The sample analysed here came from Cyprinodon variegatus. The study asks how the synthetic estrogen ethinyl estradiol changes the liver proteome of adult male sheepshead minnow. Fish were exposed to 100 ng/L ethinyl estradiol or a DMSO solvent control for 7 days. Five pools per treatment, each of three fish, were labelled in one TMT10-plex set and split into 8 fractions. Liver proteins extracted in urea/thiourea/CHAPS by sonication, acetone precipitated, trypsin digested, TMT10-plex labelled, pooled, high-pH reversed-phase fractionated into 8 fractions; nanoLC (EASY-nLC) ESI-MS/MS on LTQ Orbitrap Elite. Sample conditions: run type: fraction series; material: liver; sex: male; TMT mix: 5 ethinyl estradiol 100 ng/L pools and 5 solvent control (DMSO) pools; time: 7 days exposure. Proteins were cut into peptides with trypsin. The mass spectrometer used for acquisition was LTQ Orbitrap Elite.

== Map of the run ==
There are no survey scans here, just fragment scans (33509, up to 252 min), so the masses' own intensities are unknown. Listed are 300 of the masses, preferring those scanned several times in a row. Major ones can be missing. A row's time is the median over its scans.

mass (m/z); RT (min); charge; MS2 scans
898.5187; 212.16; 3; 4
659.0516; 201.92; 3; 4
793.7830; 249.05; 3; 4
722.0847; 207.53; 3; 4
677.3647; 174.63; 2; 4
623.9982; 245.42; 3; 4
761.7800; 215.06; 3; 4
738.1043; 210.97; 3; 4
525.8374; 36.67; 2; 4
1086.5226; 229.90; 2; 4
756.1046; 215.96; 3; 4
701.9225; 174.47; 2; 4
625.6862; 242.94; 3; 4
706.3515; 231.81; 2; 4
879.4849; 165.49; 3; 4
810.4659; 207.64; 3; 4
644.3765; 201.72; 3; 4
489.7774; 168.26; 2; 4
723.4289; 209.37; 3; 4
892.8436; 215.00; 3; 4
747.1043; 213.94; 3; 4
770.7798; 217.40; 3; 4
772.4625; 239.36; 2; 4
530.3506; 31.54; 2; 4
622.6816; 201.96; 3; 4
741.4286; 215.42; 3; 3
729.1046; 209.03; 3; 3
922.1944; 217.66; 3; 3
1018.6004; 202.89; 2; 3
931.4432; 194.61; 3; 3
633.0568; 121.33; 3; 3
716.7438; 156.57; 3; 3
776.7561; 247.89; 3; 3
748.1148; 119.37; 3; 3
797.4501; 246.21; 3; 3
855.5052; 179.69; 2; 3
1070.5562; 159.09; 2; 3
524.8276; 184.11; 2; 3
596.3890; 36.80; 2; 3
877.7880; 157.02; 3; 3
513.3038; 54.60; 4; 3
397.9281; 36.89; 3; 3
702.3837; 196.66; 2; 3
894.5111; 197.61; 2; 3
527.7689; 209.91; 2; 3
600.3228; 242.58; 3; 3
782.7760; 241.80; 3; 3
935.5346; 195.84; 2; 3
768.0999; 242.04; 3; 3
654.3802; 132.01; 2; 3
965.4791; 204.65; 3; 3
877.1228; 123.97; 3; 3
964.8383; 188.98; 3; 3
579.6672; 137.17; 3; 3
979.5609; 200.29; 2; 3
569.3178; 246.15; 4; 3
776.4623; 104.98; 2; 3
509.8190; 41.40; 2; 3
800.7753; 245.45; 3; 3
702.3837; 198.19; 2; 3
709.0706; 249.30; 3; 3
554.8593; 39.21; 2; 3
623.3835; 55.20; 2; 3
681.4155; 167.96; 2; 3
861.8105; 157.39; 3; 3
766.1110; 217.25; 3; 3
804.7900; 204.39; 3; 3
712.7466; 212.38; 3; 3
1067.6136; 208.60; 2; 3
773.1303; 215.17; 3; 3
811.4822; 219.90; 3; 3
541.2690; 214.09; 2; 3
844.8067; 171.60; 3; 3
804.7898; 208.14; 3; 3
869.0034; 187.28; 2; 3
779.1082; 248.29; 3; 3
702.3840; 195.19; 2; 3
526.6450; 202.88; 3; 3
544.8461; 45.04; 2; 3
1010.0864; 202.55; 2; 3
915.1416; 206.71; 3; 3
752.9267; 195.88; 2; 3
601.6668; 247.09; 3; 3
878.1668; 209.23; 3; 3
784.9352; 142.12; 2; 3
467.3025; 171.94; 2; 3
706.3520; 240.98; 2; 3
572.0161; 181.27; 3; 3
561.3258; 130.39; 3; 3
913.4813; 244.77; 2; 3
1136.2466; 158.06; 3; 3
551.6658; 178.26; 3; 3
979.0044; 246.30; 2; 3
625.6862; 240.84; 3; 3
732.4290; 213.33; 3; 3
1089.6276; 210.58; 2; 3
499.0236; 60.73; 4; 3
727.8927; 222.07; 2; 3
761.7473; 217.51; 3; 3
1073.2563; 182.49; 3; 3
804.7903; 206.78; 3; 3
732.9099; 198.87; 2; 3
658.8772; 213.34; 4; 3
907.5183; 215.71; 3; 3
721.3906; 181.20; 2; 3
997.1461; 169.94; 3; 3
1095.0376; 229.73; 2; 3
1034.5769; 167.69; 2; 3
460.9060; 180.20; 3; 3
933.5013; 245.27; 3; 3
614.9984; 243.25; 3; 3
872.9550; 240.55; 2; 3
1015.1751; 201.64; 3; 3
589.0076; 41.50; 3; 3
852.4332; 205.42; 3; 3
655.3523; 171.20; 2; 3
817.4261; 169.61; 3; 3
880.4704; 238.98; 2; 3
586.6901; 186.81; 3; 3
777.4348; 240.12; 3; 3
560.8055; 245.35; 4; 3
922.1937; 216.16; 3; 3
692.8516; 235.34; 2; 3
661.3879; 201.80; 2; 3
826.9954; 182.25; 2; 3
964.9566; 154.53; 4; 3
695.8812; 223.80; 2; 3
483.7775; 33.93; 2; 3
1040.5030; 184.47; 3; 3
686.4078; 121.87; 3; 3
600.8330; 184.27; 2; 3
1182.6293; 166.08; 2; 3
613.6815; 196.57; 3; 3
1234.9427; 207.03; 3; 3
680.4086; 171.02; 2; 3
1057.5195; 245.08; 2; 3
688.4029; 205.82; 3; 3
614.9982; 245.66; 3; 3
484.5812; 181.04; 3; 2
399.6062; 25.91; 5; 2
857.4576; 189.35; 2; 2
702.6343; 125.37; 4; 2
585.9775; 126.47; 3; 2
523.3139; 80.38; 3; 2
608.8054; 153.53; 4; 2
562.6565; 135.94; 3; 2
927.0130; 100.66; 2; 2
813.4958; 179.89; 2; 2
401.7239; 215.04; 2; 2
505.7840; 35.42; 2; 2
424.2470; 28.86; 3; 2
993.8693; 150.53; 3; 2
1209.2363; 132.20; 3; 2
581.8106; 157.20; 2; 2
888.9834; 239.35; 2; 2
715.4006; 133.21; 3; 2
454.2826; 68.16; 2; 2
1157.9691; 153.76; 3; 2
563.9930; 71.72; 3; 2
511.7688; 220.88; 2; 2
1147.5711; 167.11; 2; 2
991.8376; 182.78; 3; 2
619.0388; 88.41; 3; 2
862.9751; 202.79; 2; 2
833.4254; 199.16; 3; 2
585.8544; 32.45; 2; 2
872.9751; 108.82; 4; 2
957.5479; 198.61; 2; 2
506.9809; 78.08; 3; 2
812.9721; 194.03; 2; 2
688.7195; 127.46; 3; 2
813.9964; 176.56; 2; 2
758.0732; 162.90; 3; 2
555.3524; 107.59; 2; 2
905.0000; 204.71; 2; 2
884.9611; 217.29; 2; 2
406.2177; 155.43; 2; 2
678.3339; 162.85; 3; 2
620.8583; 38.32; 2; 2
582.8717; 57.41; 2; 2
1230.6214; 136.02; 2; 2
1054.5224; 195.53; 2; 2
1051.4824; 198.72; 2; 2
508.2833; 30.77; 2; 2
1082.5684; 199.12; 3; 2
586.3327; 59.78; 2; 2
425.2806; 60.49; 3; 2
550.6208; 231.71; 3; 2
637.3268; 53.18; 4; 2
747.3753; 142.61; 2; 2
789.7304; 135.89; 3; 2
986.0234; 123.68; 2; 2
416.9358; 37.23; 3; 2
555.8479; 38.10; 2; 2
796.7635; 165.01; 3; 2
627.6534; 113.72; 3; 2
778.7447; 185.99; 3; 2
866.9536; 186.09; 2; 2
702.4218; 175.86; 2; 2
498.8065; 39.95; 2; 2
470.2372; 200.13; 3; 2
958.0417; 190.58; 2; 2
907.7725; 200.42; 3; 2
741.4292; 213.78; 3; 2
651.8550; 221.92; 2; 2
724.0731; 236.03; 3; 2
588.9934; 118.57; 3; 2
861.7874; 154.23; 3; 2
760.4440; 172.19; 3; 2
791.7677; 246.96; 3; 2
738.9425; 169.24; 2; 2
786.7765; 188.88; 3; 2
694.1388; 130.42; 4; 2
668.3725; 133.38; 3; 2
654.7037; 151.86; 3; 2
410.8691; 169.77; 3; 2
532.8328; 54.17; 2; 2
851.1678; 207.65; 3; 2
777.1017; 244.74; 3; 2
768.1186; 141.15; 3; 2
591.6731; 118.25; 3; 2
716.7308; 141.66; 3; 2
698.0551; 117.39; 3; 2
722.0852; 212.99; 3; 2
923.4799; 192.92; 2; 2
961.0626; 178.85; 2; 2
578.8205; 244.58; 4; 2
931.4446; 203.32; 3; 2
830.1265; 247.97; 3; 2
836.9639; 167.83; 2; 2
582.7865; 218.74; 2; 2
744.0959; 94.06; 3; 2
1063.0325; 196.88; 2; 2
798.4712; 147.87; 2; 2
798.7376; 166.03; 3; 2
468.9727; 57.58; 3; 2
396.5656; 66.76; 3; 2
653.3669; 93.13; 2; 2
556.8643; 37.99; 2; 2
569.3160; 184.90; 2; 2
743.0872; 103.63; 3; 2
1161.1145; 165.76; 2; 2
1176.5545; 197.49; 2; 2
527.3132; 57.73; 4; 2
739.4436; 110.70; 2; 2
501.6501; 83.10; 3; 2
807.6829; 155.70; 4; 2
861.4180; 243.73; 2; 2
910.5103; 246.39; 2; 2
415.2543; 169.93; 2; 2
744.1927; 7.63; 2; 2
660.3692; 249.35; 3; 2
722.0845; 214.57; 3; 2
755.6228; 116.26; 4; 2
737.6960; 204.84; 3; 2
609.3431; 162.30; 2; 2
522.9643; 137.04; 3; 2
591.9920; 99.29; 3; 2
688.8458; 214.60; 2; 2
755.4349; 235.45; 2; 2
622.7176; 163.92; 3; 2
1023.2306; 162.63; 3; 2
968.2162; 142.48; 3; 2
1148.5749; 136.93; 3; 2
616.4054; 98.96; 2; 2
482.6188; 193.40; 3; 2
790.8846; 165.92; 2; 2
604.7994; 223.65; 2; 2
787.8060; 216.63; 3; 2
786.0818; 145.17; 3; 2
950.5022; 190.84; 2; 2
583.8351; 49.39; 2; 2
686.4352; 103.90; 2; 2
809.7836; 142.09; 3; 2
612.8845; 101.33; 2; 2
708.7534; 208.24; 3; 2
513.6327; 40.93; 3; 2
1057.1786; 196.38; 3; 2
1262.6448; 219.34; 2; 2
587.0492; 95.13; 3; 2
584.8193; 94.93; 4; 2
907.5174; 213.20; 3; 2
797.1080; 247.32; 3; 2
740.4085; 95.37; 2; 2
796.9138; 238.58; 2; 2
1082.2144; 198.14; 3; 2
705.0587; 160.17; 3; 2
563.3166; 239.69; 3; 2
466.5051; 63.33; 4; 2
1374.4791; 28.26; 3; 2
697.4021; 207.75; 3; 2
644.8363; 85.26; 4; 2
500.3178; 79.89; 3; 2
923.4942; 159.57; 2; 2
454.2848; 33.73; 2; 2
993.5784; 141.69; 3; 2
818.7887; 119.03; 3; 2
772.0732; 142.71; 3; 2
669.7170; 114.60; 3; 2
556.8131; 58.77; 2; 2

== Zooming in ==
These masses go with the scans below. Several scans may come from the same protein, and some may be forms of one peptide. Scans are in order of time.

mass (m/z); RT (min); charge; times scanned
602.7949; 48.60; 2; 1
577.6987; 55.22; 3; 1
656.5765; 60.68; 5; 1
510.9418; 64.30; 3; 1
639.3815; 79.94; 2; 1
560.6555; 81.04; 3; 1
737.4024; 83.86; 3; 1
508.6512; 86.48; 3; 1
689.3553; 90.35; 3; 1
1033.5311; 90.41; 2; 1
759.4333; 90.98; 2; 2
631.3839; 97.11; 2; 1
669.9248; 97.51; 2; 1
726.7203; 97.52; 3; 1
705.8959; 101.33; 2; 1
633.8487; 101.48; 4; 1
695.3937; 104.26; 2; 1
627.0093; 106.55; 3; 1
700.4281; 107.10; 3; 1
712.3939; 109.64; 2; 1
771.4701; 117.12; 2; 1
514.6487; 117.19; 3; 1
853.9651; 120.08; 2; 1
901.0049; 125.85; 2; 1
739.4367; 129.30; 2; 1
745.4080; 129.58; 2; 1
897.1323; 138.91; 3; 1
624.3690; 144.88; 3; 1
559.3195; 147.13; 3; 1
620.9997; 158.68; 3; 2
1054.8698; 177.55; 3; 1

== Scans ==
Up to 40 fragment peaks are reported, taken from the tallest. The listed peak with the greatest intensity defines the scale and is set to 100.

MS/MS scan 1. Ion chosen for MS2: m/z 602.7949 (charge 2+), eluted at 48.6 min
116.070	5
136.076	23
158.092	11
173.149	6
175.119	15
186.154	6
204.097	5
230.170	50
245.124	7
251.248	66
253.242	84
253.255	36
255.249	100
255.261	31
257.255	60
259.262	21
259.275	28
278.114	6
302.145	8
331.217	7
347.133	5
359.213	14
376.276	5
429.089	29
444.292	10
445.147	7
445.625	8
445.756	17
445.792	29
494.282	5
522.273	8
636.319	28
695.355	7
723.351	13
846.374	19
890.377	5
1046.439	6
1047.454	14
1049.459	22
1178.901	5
Assignments: {"y1 +R": 175.119, "y7": 846.374, "b1 +(+229.16)-E": 359.213, "b2 +Y": 522.273, "b3 +N": 636.319, "b4 +S": 723.351, "y1-NH3": 158.092, "y2-NH3": 245.124, "y3-NH3": 302.145, "a1": 331.217, "a2": 494.282, "a4": 695.355, "imm Y": 136.076, "tag ion": 230.170}
Top candidate: (+229.16)-EYNSYGSR
Confidence: confident, 98%

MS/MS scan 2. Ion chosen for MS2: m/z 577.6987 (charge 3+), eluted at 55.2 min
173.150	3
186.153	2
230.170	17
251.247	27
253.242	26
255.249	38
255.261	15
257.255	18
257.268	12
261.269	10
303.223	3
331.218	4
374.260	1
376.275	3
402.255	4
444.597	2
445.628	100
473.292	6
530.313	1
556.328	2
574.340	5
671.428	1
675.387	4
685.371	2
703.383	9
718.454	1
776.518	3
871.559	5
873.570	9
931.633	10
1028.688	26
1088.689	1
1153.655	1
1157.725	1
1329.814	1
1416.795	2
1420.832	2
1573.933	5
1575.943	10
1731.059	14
Assignments: {"y1 +K(+229.16)": 376.275, "y4 +PTK(+229.16)": 931.633, "y5 +P": 1028.688, "y6 +E": 1157.725, "y8 +AT": 1329.814, "b1 +(+229.16)-T": 331.218, "b2 +A": 402.255, "b3 +A": 473.292, "b4 +T": 574.340, "b5 +E": 703.383, "b4-H2O": 556.328, "b5-H2O": 685.371, "a1": 303.223, "a2": 374.260, "a5": 675.387, "prec": 1731.059, "tag ion": 230.170}
Top candidate: (+229.16)-TAATEPPTK(+229.16)K(+229.16)
Confidence: fairly confident, 90%

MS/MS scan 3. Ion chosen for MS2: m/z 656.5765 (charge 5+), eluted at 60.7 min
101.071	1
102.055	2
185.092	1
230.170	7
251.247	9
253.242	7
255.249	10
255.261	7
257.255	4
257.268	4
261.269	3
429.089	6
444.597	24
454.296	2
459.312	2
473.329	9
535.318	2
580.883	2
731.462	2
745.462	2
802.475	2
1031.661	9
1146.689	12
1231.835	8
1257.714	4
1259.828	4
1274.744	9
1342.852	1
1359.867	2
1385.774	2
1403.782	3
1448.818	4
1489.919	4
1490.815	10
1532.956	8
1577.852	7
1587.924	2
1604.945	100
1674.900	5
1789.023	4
Assignments: {"y2 +PK(+229.16)": 473.329, "y4++ +SK(+229.16)": 459.312, "y5 +N": 1031.661, "y6 +D": 1146.689, "y7 +Q": 1274.744, "y8 +E": 1403.782, "y9 +S": 1490.815, "y10 +S": 1577.852, "y11 +P": 1674.900, "b4++": 580.883, "b5 +V": 1259.828, "b6+++ +T": 454.296, "b7 +E": 1489.919, "b7++": 745.462, "b8 +D": 1604.945, "b10 +PS": 1789.023, "y7-NH3": 1257.714, "y8-H2O": 1385.774, "b6-H2O": 1342.852, "b8-NH3": 1587.924, "a5": 1231.835, "internal PS": 185.092, "imm Q": 101.071, "imm E": 102.055, "tag ion": 230.170}
Top candidate: (+229.16)-K(+229.16)K(+229.16)ESVTEDPSSEQDNSK(+229.16)PK(+229.16)
Confidence: confident, 99%

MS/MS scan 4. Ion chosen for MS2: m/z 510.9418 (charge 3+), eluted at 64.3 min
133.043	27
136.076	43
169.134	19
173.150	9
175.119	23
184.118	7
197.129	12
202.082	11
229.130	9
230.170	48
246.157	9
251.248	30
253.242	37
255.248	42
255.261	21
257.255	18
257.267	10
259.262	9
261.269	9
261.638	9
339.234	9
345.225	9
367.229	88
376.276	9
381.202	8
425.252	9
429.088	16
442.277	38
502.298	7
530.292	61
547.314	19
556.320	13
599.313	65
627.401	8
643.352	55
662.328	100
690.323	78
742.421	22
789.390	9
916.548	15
Assignments: {"y1 +R": 175.119, "y2 +A": 246.157, "y3 +V": 345.225, "y4 +P": 442.277, "y5 +N": 556.320, "y6 +S": 643.352, "y7 +V": 742.421, "b1 +(+229.16)-H": 367.229, "b1++": 184.118, "b2 +Y": 530.292, "b3 +C(+57.02)": 690.323, "b4 +V": 789.390, "y2-NH3": 229.130, "y4-NH3": 425.252, "a1": 339.234, "a2": 502.298, "a3": 662.328, "internal PV-CO": 169.134, "internal PV": 197.129, "internal SN": 202.082, "imm C(cam)": 133.043, "imm Y": 136.076, "tag ion": 230.170}
Top candidate: (+229.16)-HYC(+57.02)VVSNPVAR
Confidence: confident, 99%

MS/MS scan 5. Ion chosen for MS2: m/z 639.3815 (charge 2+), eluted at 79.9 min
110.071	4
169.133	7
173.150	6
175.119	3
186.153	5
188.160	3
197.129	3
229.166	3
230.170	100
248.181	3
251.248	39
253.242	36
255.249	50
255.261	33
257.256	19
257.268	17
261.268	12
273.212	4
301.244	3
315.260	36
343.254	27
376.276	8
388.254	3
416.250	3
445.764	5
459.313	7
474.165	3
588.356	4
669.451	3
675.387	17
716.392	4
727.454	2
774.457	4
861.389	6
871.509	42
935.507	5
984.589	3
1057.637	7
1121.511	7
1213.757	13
Assignments: {"y1 +K(+229.16)": 376.276, "y6": 935.507, "b1 +(+229.16)-I": 343.254, "y2-CH4SO": 459.313, "y3-CH4SO": 588.356, "y4-CH4SO": 675.387, "y5-CH4SO": 774.457, "y6-CH4SO": 871.509, "a1": 315.260, "tag ion": 230.170}
Top candidate: (+229.16)-IPVSEM(+15.99)K(+229.16)
Confidence: fairly confident, 90%

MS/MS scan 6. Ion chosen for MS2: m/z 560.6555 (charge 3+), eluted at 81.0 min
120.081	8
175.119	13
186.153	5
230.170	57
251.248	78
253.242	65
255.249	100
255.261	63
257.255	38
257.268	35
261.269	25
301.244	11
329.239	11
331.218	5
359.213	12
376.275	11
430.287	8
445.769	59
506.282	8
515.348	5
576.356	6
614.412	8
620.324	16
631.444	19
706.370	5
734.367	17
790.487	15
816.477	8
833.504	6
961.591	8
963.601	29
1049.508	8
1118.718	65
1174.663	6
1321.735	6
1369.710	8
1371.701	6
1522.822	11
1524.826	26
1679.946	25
Assignments: {"y1 +R": 175.119, "y3 +VK(+229.16)": 631.444, "y5 +SD": 833.504, "y8 +NNI": 1174.663, "y9 +F": 1321.735, "b1 +(+229.16)-E": 359.213, "b2 +F": 506.282, "b3 +N": 620.324, "b4 +N": 734.367, "b7 +ISD": 1049.508, "y2-NH3": 515.348, "y3-NH3": 614.412, "y5-NH3": 816.477, "a1": 331.218, "a4": 706.370, "prec": 1679.946, "imm F": 120.081, "tag ion": 230.170}
Top candidate: (+229.16)-EFNNISDVK(+229.16)R
Confidence: confident, 99%

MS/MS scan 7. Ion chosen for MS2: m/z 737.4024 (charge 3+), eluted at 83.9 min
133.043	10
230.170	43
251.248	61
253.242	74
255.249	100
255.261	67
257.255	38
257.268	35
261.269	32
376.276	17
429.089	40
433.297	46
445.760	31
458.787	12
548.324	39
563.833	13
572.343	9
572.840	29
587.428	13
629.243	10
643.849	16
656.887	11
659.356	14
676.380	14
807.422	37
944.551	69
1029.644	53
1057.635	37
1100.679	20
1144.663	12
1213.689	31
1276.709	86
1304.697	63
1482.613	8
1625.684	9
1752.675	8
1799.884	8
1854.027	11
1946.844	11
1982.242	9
Assignments: {"y1 +K(+229.16)": 376.276, "y2 +G": 433.297, "y3 +D": 548.324, "y4 +Q": 676.380, "y5 +M": 807.422, "b1 +(+229.16)-K(+229.16)": 587.428, "b6": 944.551, "b7 +I": 1057.635, "b8 +S": 1144.663, "b8++": 572.840, "b9 +C(+57.02)": 1304.697, "y4-NH3": 659.356, "b8-H2O++": 563.833, "b9-H2O++": 643.849, "a7": 1029.644, "a9": 1276.709, "imm C(cam)": 133.043, "tag ion": 230.170}
Top candidate: (+229.16)-K(+229.16)EGGGGISC(+57.02)VMQDGK(+229.16)
Confidence: confident, 99%

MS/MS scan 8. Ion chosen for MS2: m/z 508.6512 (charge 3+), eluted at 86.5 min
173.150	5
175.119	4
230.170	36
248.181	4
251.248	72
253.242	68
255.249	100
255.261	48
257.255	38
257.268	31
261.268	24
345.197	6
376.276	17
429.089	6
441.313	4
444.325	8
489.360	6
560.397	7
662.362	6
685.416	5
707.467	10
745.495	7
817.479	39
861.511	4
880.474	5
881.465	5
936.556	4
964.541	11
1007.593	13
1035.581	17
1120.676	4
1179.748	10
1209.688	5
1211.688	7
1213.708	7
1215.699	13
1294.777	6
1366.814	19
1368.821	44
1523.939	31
Assignments: {"y1 +K(+229.16)": 376.276, "y2 +I": 489.360, "y3 +A": 560.397, "y4 +F": 707.467, "y6 +K(+229.16)D": 1179.748, "b1 +(+229.16)-D": 345.197, "b3 +K(+229.16)D": 817.479, "b4 +F": 964.541, "b5 +A": 1035.581, "a4": 936.556, "a5": 1007.593, "prec": 1523.939, "tag ion": 230.170}
Top candidate: (+229.16)-DK(+229.16)DFAIK(+229.16)
Confidence: confident, 99%

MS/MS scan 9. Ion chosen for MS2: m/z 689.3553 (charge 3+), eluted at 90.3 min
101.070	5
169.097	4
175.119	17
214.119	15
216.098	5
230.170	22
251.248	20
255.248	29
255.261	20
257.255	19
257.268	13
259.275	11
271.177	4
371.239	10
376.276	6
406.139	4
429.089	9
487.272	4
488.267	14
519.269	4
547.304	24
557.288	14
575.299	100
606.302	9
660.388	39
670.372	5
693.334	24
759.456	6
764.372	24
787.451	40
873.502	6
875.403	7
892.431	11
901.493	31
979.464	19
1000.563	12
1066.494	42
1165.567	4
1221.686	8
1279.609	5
Assignments: {"y1 +R": 175.119, "y4 +C(+57.02)AL": 519.269, "y5 +S": 606.302, "y6 +S": 693.334, "y7 +A": 764.372, "y8 +Q": 892.431, "y9 +S": 979.464, "y10 +S": 1066.494, "y11 +V": 1165.567, "y12 +N": 1279.609, "b4": 488.267, "b5 +S": 575.299, "b7 +IV": 787.451, "b8 +N": 901.493, "b9 +V": 1000.563, "y2-NH3": 271.177, "y8-NH3": 875.403, "b5-H2O": 557.288, "b6-H2O": 670.372, "a5": 547.304, "a7": 759.456, "a8": 873.502, "internal VN": 214.119, "internal SQ": 216.098, "internal ASSC(+57.02)": 406.139, "imm Q": 101.070, "tag ion": 230.170}
Top candidate: (+229.16)-GSGGSIVNVSSQASSC(+57.02)ALR
Confidence: confident, 99%

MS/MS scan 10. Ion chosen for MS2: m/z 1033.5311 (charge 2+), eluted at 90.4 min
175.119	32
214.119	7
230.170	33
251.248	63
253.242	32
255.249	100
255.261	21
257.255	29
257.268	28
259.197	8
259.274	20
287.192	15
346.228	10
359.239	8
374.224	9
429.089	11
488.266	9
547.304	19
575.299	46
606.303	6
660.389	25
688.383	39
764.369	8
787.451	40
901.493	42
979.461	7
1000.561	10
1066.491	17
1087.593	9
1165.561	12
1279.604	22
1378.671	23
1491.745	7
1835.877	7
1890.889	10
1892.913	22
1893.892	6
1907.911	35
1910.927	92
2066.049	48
The same neutral mass as scan 9, at another charge and at about the same time. Recurring here: scan 9's b9, y1, y5, y7, y9, y10, y11 and y12.
Assignments: {"y1 +R": 175.119, "y3 +AL": 359.239, "y5 +SC(+57.02)": 606.303, "y7 +AS": 764.369, "y9 +SQ": 979.461, "y10 +S": 1066.491, "y11 +V": 1165.561, "y12 +N": 1279.604, "y13 +V": 1378.671, "y14 +I": 1491.745, "b1 +(+229.16)-G": 287.192, "b2 +S": 374.224, "b4 +GG": 488.266, "b5 +S": 575.299, "b6 +I": 688.383, "b7 +V": 787.451, "b8 +N": 901.493, "b9 +V": 1000.561, "b10 +S": 1087.593, "a1": 259.197, "a2": 346.228, "a5": 547.304, "a6": 660.389, "prec": 2066.049, "tag ion": 230.170}
Top candidate: (+229.16)-GSGGSIVNVSSQASSC(+57.02)ALR
Confidence: confident, 99%

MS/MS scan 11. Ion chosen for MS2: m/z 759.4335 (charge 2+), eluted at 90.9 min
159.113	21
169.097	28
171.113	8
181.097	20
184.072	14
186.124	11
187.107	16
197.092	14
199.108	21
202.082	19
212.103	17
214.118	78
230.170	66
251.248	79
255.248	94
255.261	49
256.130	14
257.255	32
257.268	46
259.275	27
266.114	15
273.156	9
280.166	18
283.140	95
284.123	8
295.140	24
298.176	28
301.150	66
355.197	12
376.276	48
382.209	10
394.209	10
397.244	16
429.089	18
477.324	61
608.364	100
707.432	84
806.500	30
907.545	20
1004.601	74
Assignments: {"y1 +K(+229.16)": 376.276, "y2 +T": 477.324, "y3 +M": 608.364, "y4 +V": 707.432, "y5 +V": 806.500, "y6 +T": 907.545, "y7 +P": 1004.601, "b2 +VN": 214.118, "b3 +S": 301.150, "b2-NH3": 197.092, "b3-H2O": 283.140, "b3-NH3": 284.123, "b4-H2O": 382.209, "a2": 186.124, "a3": 273.156, "internal SV-CO": 159.113, "internal SV-H2O": 169.097, "internal PT-CO": 171.113, "internal PT-H2O": 181.097, "internal NS-H2O": 184.072, "internal SV": 187.107, "internal PT": 199.108, "internal NS": 202.082, "internal NP": 212.103, "internal PTV-H2O": 280.166, "internal PTV": 298.176, "internal PTVV": 397.244, "tag ion": 230.170}
Top candidate: VNSVNPTVVMTK(+229.16)
Confidence: confident, 99%

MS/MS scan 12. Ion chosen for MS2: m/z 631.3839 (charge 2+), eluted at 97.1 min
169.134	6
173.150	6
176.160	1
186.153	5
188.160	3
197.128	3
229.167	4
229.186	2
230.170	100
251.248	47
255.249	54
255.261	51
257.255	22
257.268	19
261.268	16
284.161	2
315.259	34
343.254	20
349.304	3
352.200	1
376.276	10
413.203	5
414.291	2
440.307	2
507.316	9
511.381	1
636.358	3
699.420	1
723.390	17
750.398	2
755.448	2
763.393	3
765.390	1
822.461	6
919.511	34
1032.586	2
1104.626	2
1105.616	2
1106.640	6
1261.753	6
Compared with scan 5, the neutral mass is about 16.00 Da lighter. Recurring here: that scan's b1 and y1. Moved by the same mass: scan 5's y6 to 919.511.
Assignments: {"y1 +K(+229.16)": 376.276, "y2 +M": 507.316, "y3 +E": 636.358, "y4 +S": 723.390, "y5 +V": 822.461, "y6 +P": 919.511, "b1 +(+229.16)-I": 343.254, "b2 +P": 440.307, "b5 +VSE": 755.448, "a1": 315.259, "a3": 511.381, "prec": 1261.753, "internal PVS": 284.161, "internal PVSE": 413.203, "tag ion": 230.170}
Top candidate: (+229.16)-IPVSEMK(+229.16)
Confidence: confident, 99%

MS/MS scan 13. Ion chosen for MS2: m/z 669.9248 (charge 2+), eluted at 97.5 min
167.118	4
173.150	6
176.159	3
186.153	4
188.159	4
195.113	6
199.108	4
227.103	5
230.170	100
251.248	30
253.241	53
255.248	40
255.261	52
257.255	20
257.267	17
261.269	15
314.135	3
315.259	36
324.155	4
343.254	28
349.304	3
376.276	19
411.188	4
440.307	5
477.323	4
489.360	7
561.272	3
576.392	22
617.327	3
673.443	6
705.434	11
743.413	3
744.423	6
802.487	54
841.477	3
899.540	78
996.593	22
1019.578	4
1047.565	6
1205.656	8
Assignments: {"y1 +K(+229.16)": 376.276, "y2 +I": 489.360, "y3 +S": 576.392, "y4 +E": 705.434, "y5 +P": 802.487, "y6 +P": 899.540, "y7 +P": 996.593, "b1 +(+229.16)-L": 343.254, "b2 +P": 440.307, "a1": 315.259, "internal PES": 314.135, "internal PPE": 324.155, "internal PPES": 411.188, "tag ion": 230.170}
Top candidate: (+229.16)-LPPPESIK(+229.16)
Confidence: confident, 98%

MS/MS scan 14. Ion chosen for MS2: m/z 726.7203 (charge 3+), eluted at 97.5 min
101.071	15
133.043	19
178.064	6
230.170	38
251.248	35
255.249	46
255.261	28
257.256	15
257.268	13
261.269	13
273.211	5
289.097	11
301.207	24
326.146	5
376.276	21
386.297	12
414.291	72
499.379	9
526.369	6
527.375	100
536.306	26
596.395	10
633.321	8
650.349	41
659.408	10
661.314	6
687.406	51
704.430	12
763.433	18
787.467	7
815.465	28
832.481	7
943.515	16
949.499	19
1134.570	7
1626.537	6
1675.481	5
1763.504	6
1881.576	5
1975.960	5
Assignments: {"y1 +K(+229.16)": 376.276, "y2 +C(+57.02)": 536.306, "y3 +N": 650.349, "y4 +L": 763.433, "y6 +GE": 949.499, "y8 +NA": 1134.570, "b1 +(+229.16)-A": 301.207, "b2 +L": 414.291, "b3 +I": 527.375, "b4 +C(+57.02)": 687.406, "b5 +Q": 815.465, "b6 +Q": 943.515, "y3-NH3": 633.321, "a1": 273.211, "a2": 386.297, "a3": 499.379, "a4": 659.408, "a5": 787.467, "internal C(+57.02)Q": 289.097, "imm Q": 101.071, "imm C(cam)": 133.043, "tag ion": 230.170}
Top candidate: (+229.16)-ALIC(+57.02)QQTNAGELNC(+57.02)K(+229.16)
Confidence: confident, 99%

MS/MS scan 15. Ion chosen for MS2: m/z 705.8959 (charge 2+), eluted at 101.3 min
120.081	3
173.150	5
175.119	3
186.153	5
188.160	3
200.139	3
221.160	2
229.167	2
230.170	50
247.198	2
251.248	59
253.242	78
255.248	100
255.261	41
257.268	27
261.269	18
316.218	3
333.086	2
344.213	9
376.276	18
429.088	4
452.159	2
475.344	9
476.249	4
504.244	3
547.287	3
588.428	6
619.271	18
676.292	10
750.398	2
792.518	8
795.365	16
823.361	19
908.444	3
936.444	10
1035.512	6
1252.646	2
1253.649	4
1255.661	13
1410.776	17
Assignments: {"y1 +K(+229.16)": 376.276, "y2 +V": 475.344, "y3 +L": 588.428, "y5 +GF": 792.518, "b1 +(+229.16)-N": 344.213, "b2 +C(+57.02)": 504.244, "b3 +D": 619.271, "b4 +G": 676.292, "b5 +F": 823.361, "b6 +L": 936.444, "b7 +V": 1035.512, "a1": 316.218, "a2": 476.249, "a5": 795.365, "a6": 908.444, "prec": 1410.776, "internal C(+57.02)DG": 333.086, "imm F": 120.081, "tag ion": 230.170}
Top candidate: (+229.16)-NC(+57.02)DGFLVK(+229.16)
Confidence: confident, 99%

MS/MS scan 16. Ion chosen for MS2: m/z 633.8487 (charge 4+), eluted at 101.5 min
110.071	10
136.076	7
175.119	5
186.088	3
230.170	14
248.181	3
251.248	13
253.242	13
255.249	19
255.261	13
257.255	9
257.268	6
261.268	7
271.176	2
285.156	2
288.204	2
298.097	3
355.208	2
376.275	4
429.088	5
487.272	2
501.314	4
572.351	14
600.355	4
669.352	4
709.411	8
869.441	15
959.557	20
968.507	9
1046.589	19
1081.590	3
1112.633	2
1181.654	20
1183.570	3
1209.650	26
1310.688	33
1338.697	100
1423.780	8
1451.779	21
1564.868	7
Assignments: {"y1 +R": 175.119, "y2 +I": 288.204, "y4 +NV": 501.314, "y5 +A": 572.351, "y6 +H": 709.411, "y6++": 355.208, "y7 +C(+57.02)": 869.441, "y8 +V": 968.507, "y9 +I": 1081.590, "b4": 959.557, "b5 +S": 1046.589, "b6 +Y": 1209.650, "b7 +E": 1338.697, "b8 +I": 1451.779, "b9 +I": 1564.868, "y2-NH3": 271.176, "a6": 1181.654, "a8": 1423.780, "internal AN": 186.088, "internal ANV": 285.156, "internal C(+57.02)H": 298.097, "imm H": 110.071, "imm Y": 136.076, "tag ion": 230.170}
Top candidate: (+229.16)-QK(+229.16)EDSYEIIVC(+57.02)HANVIR
Confidence: confident, 99%

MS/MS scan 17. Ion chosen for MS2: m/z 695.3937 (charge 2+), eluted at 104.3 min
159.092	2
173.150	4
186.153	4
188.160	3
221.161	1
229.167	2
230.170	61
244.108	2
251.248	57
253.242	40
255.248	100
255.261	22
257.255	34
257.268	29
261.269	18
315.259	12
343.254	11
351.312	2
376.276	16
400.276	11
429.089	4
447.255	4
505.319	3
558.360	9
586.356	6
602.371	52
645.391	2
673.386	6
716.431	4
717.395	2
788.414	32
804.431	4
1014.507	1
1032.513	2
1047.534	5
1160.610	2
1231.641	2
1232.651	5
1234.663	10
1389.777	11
Assignments: {"y1 +K(+229.16)": 376.276, "y2 +E": 505.319, "y3 +P": 602.371, "y4 +D": 717.395, "y5 +S": 804.431, "y7 +GW": 1047.534, "b1 +(+229.16)-L": 343.254, "b2 +G": 400.276, "b3 +W": 586.356, "b4 +S": 673.386, "b5 +D": 788.414, "b7 +PE": 1014.507, "a1": 315.259, "a3": 558.360, "a4": 645.391, "prec": 1389.777, "imm W": 159.092, "tag ion": 230.170}
Top candidate: (+229.16)-LGWSDPEK(+229.16)
Confidence: confident, 99%

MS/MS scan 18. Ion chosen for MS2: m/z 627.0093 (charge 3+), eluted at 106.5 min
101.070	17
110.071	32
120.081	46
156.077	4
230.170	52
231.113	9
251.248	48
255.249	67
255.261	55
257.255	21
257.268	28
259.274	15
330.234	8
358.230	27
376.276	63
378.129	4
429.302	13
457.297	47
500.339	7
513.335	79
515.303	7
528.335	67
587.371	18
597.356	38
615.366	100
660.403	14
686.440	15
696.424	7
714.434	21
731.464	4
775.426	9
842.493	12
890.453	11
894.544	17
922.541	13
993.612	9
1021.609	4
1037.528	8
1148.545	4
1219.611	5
Assignments: {"y1 +K(+229.16)": 376.276, "y2 +H": 513.335, "y3 +F": 660.403, "y4 +D": 775.426, "y5 +D": 890.453, "y6 +F": 1037.528, "b2 +(+229.16)-GA": 358.230, "b3 +V": 457.297, "b4 +A": 528.335, "b5 +S": 615.366, "b6 +V": 714.434, "b7 +Q": 842.493, "b10 +FDD": 1219.611, "b5-H2O": 597.356, "b6-H2O": 696.424, "a2": 330.234, "a3": 429.302, "a4": 500.339, "a5": 587.371, "a6": 686.440, "internal FDD": 378.129, "imm Q": 101.070, "imm H": 110.071, "imm F": 120.081, "tag ion": 230.170}
Top candidate: (+229.16)-GAVASVQFDDFHK(+229.16)
Confidence: confident, 99%

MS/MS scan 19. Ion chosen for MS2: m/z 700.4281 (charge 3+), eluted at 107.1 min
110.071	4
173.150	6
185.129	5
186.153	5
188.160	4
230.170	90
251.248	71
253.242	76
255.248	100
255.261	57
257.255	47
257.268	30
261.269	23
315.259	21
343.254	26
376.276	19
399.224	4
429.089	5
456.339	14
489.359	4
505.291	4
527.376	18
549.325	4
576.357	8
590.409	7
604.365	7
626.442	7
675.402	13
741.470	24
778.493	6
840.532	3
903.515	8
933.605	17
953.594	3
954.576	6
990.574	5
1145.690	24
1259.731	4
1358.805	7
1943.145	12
Assignments: {"y1 +K(+229.16)": 376.276, "y3 +AE": 576.357, "y4 +K(+229.16)": 933.605, "y6 +PD": 1145.690, "y7 +N": 1259.731, "y8 +V": 1358.805, "b1 +(+229.16)-I": 343.254, "b2 +I": 456.339, "b3 +A": 527.376, "b4 +V": 626.442, "b5 +D": 741.470, "b6 +V": 840.532, "b7 +N": 954.576, "a1": 315.259, "internal IAVD": 399.224, "tag ion": 230.170}
Top candidate: (+229.16)-IIAVDVNPDK(+229.16)AEK(+229.16)
Confidence: confident, 99%

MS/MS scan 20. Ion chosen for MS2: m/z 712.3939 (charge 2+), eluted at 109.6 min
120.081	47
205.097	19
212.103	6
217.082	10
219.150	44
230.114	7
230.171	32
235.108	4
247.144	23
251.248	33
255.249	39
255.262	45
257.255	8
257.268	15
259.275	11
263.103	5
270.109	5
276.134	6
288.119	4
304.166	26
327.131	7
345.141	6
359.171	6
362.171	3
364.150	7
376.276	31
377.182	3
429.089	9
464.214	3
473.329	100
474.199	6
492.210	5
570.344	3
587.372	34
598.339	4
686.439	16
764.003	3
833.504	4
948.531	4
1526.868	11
Assignments: {"y1 +K(+229.16)": 376.276, "y2 +P": 473.329, "y3 +N": 587.372, "y4 +V": 686.439, "y5 +F": 833.504, "y6 +D": 948.531, "b2 +VF": 247.144, "b3 +G": 304.166, "y3-NH3": 570.344, "a2": 219.150, "internal FG": 205.097, "internal NP": 212.103, "internal TD": 217.082, "internal GAT": 230.114, "internal DF-CO": 235.108, "internal DF": 263.103, "internal ATD-H2O": 270.109, "internal FGA": 276.134, "internal ATD": 288.119, "internal GATD": 345.141, "internal DFV": 362.171, "internal TDF": 364.150, "internal FGAT": 377.182, "imm F": 120.081, "tag ion": 230.171}
Top candidate: VFGATDFVNPK(+229.16)
Confidence: confident, 99%

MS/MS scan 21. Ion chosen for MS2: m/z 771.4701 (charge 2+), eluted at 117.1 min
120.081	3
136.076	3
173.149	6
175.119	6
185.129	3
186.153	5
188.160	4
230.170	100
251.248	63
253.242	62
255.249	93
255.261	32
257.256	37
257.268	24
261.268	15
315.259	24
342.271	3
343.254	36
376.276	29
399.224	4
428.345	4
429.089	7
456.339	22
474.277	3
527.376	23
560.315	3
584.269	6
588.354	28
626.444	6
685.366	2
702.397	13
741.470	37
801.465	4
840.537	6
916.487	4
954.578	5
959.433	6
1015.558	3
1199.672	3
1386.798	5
Against scan 19, this peptide measures about 557.34 Da lighter. The peaks in common include that scan's b1, b2, b3, b4, b5, b6, b7 and y1. Moved by the same mass: that scan's y6 to 588.354 (y3 here), y7 to 702.397 (y4 here), y8 to 801.465 (y5 here).
Assignments: {"y1 +K(+229.16)": 376.276, "y3 +PD": 588.354, "y4 +N": 702.397, "y5 +V": 801.465, "y6 +D": 916.487, "y7 +V": 1015.558, "y9 +IA": 1199.672, "b1 +(+229.16)-I": 343.254, "b2 +I": 456.339, "b3 +A": 527.376, "b4 +V": 626.444, "b5 +D": 741.470, "b6 +V": 840.537, "b7 +N": 954.578, "y2-NH3": 474.277, "y4-NH3": 685.366, "a1": 315.259, "a2": 428.345, "internal IAVD": 399.224, "tag ion": 230.170}
Top candidate: (+229.16)-IIAVDVNPDK(+229.16)
Confidence: confident, 99%

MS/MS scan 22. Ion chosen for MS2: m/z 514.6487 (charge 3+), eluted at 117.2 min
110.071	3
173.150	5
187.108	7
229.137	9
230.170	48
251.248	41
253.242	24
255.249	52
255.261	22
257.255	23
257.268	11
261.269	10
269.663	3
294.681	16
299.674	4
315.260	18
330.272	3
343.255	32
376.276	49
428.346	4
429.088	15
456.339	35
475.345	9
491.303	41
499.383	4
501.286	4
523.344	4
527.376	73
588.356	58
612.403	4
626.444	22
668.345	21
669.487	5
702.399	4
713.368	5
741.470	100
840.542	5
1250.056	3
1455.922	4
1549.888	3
Same neutral mass as scan 21, in a different charge state and at about the same time. Recurring here: scan 21's b2, b3, b4, b5, b6, y1, y3 and y4.
Assignments: {"y1 +K(+229.16)": 376.276, "y2 +D": 491.303, "y3 +P": 588.356, "y3++": 294.681, "y4 +N": 702.399, "b1 +(+229.16)-I": 343.255, "b2 +I": 456.339, "b3 +A": 527.376, "b4 +V": 626.444, "b5 +D": 741.470, "b6 +V": 840.542, "a1": 315.260, "a2": 428.346, "a3": 499.383, "tag ion": 230.170}
Top candidate: (+229.16)-IIAVDVNPDK(+229.16)
Confidence: confident, 99%

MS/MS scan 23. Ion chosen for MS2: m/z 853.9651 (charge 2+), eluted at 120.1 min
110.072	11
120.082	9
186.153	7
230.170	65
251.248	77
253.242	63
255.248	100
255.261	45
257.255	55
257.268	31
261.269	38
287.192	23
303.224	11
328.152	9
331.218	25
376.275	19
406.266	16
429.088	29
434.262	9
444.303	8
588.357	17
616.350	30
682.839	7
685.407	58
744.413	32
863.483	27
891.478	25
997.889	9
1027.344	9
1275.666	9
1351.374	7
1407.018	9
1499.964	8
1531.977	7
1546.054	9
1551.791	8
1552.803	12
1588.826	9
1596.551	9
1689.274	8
Assignments: {"y1 +K(+229.16)": 376.275, "y3 +PD": 588.357, "y4 +P": 685.407, "b1 +(+229.16)-T": 331.218, "b2 +L": 444.303, "b4 +GD": 616.350, "b6 +AG": 744.413, "b7 +F": 891.478, "a1": 303.224, "a7": 863.483, "imm F": 120.082, "tag ion": 230.170}
Top candidate: (+229.16)-TLGDAGFMPPDK(+229.16)
Confidence: confident, 99%

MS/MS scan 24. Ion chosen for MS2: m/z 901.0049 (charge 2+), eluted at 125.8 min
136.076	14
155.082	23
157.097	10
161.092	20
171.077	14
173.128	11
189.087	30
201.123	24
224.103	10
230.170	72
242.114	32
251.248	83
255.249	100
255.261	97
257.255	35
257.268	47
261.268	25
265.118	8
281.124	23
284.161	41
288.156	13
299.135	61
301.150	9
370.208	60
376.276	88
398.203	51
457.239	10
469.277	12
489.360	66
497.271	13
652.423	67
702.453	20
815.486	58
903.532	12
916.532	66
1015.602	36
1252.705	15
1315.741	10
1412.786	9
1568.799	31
Assignments: {"y1 +K(+229.16)": 376.276, "y2 +L": 489.360, "y3 +Y": 652.423, "y4 +Y": 815.486, "y5 +T": 916.532, "y6 +V": 1015.602, "y10": 1315.741, "y11 +P": 1412.786, "b2 +TS": 189.087, "b2-H2O": 171.077, "b3-H2O": 284.161, "a2": 161.092, "internal SPG-H2O": 224.103, "internal SPG": 242.114, "internal SLS": 288.156, "internal PGSG": 299.135, "internal GSGV": 301.150, "internal PGSGV": 398.203, "internal PGSGVV": 497.271, "imm Y": 136.076, "tag ion": 230.170}
Top candidate: TSLSPGSGVVTYYLK(+229.16)
Confidence: confident, 99%

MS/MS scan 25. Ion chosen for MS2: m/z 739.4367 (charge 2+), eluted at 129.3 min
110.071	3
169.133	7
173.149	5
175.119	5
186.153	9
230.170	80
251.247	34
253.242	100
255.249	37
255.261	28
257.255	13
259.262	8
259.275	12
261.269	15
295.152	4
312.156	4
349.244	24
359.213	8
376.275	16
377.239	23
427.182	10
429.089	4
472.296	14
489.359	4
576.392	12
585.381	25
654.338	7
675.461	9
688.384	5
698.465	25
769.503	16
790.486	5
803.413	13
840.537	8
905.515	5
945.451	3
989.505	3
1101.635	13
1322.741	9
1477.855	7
Assignments: {"y1 +K(+229.16)": 376.275, "y2 +L": 489.359, "y3 +S": 576.392, "y4 +V": 675.461, "y5 +D": 790.486, "y6 +D": 905.515, "y8 +PV": 1101.635, "b1 +(+229.16)-F": 377.239, "b4 +PVD": 688.384, "b5 +D": 803.413, "b7 +VS": 989.505, "a1": 349.244, "internal PVD": 312.156, "internal PVDD": 427.182, "tag ion": 230.170}
Top candidate: (+229.16)-FPVDDVSLK(+229.16)
Confidence: confident, 99%

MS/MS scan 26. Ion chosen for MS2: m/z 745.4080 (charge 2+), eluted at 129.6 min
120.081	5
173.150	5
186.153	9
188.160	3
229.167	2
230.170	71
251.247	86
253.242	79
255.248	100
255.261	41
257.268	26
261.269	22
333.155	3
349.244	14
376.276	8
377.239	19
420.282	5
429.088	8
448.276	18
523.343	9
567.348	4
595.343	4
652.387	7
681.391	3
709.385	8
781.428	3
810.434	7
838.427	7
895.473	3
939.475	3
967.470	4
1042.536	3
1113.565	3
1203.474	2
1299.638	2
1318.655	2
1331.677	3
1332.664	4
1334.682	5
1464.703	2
Assignments: {"y1 +K(+229.16)": 376.276, "y2 +F": 523.343, "y3 +E": 652.387, "y4 +E": 781.428, "y5 +N": 895.473, "y6 +F": 1042.536, "y7 +A": 1113.565, "b1 +(+229.16)-F": 377.239, "b2 +A": 448.276, "b3 +F": 595.343, "b4 +N": 709.385, "b5 +E": 838.427, "b6 +E": 967.470, "a1": 349.244, "a2": 420.282, "a3": 567.348, "a4": 681.391, "a5": 810.434, "a6": 939.475, "internal AFN": 333.155, "imm F": 120.081, "tag ion": 230.170}
Top candidate: (+229.16)-FAFNEEFK(+229.16)
Confidence: confident, 99%

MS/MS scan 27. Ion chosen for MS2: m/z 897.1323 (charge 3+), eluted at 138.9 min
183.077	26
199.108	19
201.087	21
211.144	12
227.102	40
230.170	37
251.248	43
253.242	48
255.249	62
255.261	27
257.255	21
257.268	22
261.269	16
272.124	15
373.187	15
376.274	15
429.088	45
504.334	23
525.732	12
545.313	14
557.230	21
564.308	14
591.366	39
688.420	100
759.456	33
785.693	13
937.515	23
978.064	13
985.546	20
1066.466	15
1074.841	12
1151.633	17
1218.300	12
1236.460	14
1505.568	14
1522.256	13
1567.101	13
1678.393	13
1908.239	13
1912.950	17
Assignments: {"y1 +K(+229.16)": 376.274, "y2 +Q": 504.334, "y3 +S": 591.366, "y4 +P": 688.420, "y5 +A": 759.456, "y7 +PE": 985.546, "b2 +(+42.01)-SA": 201.087, "b3 +A": 272.124, "b6 +GNN": 557.230, "b10": 1066.466, "b2-H2O": 183.077, "internal PFQ": 373.187, "tag ion": 230.170}
Top candidate: (+42.01)-SAAGNNPFQHIVEPLSPEAPSQK(+229.16)
Confidence: fairly confident, 90%

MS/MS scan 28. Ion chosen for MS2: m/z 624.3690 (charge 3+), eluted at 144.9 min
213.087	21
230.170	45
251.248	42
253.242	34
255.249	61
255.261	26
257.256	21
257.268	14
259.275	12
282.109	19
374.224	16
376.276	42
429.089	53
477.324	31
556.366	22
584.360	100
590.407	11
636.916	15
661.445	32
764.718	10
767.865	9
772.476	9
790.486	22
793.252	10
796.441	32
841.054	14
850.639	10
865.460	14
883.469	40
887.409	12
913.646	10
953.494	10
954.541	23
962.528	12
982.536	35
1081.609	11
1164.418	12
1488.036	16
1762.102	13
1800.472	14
Assignments: {"y1 +K(+229.16)": 376.276, "y2 +T": 477.324, "y3 +I": 590.407, "y4 +A": 661.445, "y5 +E": 790.486, "b2 +(+229.16)-SG": 374.224, "b4 +PL": 584.360, "b6 +PD": 796.441, "b7 +S": 883.469, "b8 +V": 982.536, "b9 +V": 1081.609, "y5-H2O": 772.476, "b7-H2O": 865.460, "a4": 556.366, "a8": 954.541, "internal PD": 213.087, "tag ion": 230.170}
Top candidate: (+229.16)-SGPLPDSVVEAITK(+229.16)
Confidence: confident, 99%

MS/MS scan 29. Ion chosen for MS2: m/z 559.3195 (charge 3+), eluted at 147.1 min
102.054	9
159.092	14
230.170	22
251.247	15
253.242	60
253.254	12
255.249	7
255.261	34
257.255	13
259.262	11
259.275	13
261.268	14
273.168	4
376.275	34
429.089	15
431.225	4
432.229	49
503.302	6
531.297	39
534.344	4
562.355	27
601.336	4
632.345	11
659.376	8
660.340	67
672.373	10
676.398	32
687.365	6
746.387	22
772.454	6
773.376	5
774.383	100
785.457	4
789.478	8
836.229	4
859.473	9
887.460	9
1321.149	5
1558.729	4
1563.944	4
Assignments: {"y1 +K(+229.16)": 376.275, "y2 +W": 562.355, "y3 +N": 676.398, "y4 +L": 789.478, "b2 +(+229.16)-SD": 432.229, "b3 +V": 531.297, "b4 +E": 660.340, "b5 +N": 774.383, "b6 +I": 887.460, "y2-NH3++": 273.168, "y3-NH3": 659.376, "y4-NH3": 772.454, "a3": 503.302, "a4": 632.345, "a5": 746.387, "a6": 859.473, "imm E": 102.054, "imm W": 159.092, "tag ion": 230.170}
Top candidate: (+229.16)-SDVENILNWK(+229.16)
Confidence: confident, 99%

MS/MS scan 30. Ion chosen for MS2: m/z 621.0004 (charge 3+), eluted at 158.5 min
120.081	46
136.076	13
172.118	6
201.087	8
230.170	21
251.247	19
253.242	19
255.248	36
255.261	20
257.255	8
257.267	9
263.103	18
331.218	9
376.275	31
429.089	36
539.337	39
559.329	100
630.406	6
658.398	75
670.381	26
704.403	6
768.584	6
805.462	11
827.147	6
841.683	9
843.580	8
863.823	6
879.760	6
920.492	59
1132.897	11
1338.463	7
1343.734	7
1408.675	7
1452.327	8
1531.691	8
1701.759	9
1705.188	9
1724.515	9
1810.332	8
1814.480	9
Assignments: {"y1 +K(+229.16)": 376.275, "y2 +Y": 539.337, "y3 +M": 670.381, "b1 +(+229.16)-T": 331.218, "b3 +LD": 559.329, "b4 +V": 658.398, "b5 +F": 805.462, "b6 +D": 920.492, "a4": 630.406, "internal AE": 201.087, "internal FD": 263.103, "imm F": 120.081, "imm Y": 136.076, "tag ion": 230.170}
Top candidate: (+229.16)-TLDVFDAAEMYK(+229.16)
Confidence: confident, 99%

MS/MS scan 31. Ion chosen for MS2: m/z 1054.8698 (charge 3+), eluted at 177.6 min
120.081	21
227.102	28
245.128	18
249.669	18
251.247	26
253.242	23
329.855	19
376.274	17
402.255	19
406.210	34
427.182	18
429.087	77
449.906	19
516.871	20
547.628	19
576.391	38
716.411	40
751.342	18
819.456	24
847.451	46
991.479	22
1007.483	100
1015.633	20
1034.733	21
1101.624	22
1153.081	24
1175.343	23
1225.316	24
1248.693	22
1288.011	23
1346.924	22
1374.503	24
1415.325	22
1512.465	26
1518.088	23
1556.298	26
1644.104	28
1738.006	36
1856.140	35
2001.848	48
Against scan 25, the neutral mass is about 1684.73 Da heavier. Recurring here: scan 25's y1, y3 and y8.
Assignments: {"y1 +K(+229.16)": 376.274, "y3 +SL": 576.391, "y8": 1101.624, "y9 +F": 1248.693, "b2 +(+229.16)-AT": 402.255, "b5 +ISN": 716.411, "b6 +M": 847.451, "b7 +C(+57.02)": 1007.483, "a6": 819.456, "internal PVDD": 427.182, "imm F": 120.081}
Top candidate: (+229.16)-ATISNMC(+57.02)PEYGATAAFFPVDDVSLK(+229.16)
Confidence: fairly confident, 90%

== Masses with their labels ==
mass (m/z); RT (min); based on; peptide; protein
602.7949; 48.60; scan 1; (+229.16)-EYNSYGSR; aconitate hydratase (A0A3Q2DEW0)
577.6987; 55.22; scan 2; (+229.16)-TAATEPPTK(+229.16)K(+229.16); UDP-glucose 6-dehydrogenase (A0A3Q2DVF3)
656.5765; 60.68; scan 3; (+229.16)-K(+229.16)K(+229.16)ESVTEDPSSEQDNSK(+229.16)PK(+229.16); Serine/threonine-protein phosphatase PGAM5, mitochondrial (A0A3Q2DXG7)
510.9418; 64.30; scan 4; (+229.16)-HYC(+57.02)VVSNPVAR; Major vault protein (A0A3Q2D114)
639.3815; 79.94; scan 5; (+229.16)-IPVSEM(+15.99)K(+229.16); aconitate hydratase (A0A3Q2DEW0)
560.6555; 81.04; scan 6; (+229.16)-EFNNISDVK(+229.16)R; inorganic diphosphatase (A0A3Q2E7E2)
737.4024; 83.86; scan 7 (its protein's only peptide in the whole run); (+229.16)-K(+229.16)EGGGGISC(+57.02)VMQDGK(+229.16); Oxygen-dependent coproporphyrinogen-III oxidase, mitochondrial (A0A3Q2EG19) (rests on one peptide)
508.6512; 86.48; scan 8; (+229.16)-DK(+229.16)DFAIK(+229.16); inorganic diphosphatase (A0A3Q2E7E2)
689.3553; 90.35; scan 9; (+229.16)-GSGGSIVNVSSQASSC(+57.02)ALR; Dicarbonyl/L-xylulose reductase (A0A3Q2CP59)
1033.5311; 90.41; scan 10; (+229.16)-GSGGSIVNVSSQASSC(+57.02)ALR; Dicarbonyl/L-xylulose reductase (A0A3Q2CP59)
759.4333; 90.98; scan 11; VNSVNPTVVMTK(+229.16); Dicarbonyl/L-xylulose reductase (A0A3Q2CP59)
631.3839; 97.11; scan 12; (+229.16)-IPVSEMK(+229.16); aconitate hydratase (A0A3Q2DEW0)
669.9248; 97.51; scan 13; (+229.16)-LPPPESIK(+229.16); aconitate hydratase (A0A3Q2DEW0)
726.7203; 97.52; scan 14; (+229.16)-ALIC(+57.02)QQTNAGELNC(+57.02)K(+229.16); inorganic diphosphatase (A0A3Q2E7E2)
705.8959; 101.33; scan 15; (+229.16)-NC(+57.02)DGFLVK(+229.16); aconitate hydratase (A0A3Q2DEW0)
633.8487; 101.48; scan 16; (+229.16)-QK(+229.16)EDSYEIIVC(+57.02)HANVIR; Serine/threonine-protein phosphatase PGAM5, mitochondrial (A0A3Q2DXG7)
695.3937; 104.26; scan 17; (+229.16)-LGWSDPEK(+229.16); Dicarbonyl/L-xylulose reductase (A0A3Q2CP59)
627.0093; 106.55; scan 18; (+229.16)-GAVASVQFDDFHK(+229.16); Major vault protein (A0A3Q2D114)
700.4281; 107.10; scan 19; (+229.16)-IIAVDVNPDK(+229.16)AEK(+229.16); Alcohol dehydrogenase 1-like (A0A3Q2GMK4)
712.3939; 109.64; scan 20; VFGATDFVNPK(+229.16); Alcohol dehydrogenase 1-like (A0A3Q2GMK4)
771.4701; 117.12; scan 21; (+229.16)-IIAVDVNPDK(+229.16); Alcohol dehydrogenase 1-like (A0A3Q2GMK4)
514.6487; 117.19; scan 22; (+229.16)-IIAVDVNPDK(+229.16); Alcohol dehydrogenase 1-like (A0A3Q2GMK4)
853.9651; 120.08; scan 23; (+229.16)-TLGDAGFMPPDK(+229.16); Serine/threonine-protein phosphatase PGAM5, mitochondrial (A0A3Q2DXG7)
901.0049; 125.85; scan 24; TSLSPGSGVVTYYLK(+229.16); aconitate hydratase (A0A3Q2DEW0)
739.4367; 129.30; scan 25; (+229.16)-FPVDDVSLK(+229.16); aconitate hydratase (A0A3Q2DEW0)
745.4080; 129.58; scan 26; (+229.16)-FAFNEEFK(+229.16); inorganic diphosphatase (A0A3Q2E7E2)
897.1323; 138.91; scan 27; (+42.01)-SAAGNNPFQHIVEPLSPEAPSQK(+229.16); aconitate hydratase (A0A3Q2DEW0)
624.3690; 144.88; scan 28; (+229.16)-SGPLPDSVVEAITK(+229.16); aconitate hydratase (A0A3Q2DEW0)
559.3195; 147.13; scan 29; (+229.16)-SDVENILNWK(+229.16); aconitate hydratase (A0A3Q2DEW0)
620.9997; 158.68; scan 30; (+229.16)-TLDVFDAAEMYK(+229.16); aconitate hydratase (A0A3Q2DEW0)
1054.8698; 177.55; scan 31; (+229.16)-ATISNMC(+57.02)PEYGATAAFFPVDDVSLK(+229.16); aconitate hydratase (A0A3Q2DEW0)

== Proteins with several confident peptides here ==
- Scans 1, 5, 12, 13, 15, 24, 25, 27, 28, 29, 30 and 31: 11 peptides of aconitate hydratase (A0A3Q2DEW0). These scans cover residues 2-24, 53-60, 62-71, 298-322, 384-390, 473-487, 514-527, 623-630, 672-679 and 716-727 of its 857 residues.
- Scans 3, 16 and 23: 3 peptides of Serine/threonine-protein phosphatase PGAM5, mitochondrial (A0A3Q2DXG7). These scans cover residues 89-107, 231-247 and 286-297 of its 301 residues.
- Scans 4 and 18: 2 peptides of Major vault protein (A0A3Q2D114). These scans cover residues 70-80 and 613-625 of its 881 residues.
- Scans 6, 8, 14 and 26: 4 peptides of inorganic diphosphatase (A0A3Q2E7E2). These scans cover residues 202-211, 238-252 and 263-277 of its 324 residues.
- Scans 9, 10, 11 and 17: 3 peptides of Dicarbonyl/L-xylulose reductase (A0A3Q2CP59). These scans cover residues 126-144, 174-185 and 189-196 of its 244 residues.
- Scans 19, 20, 21 and 22: 3 peptides of Alcohol dehydrogenase 1-like (A0A3Q2GMK4). These scans cover residues 221-233 and 236-246 of its 378 residues.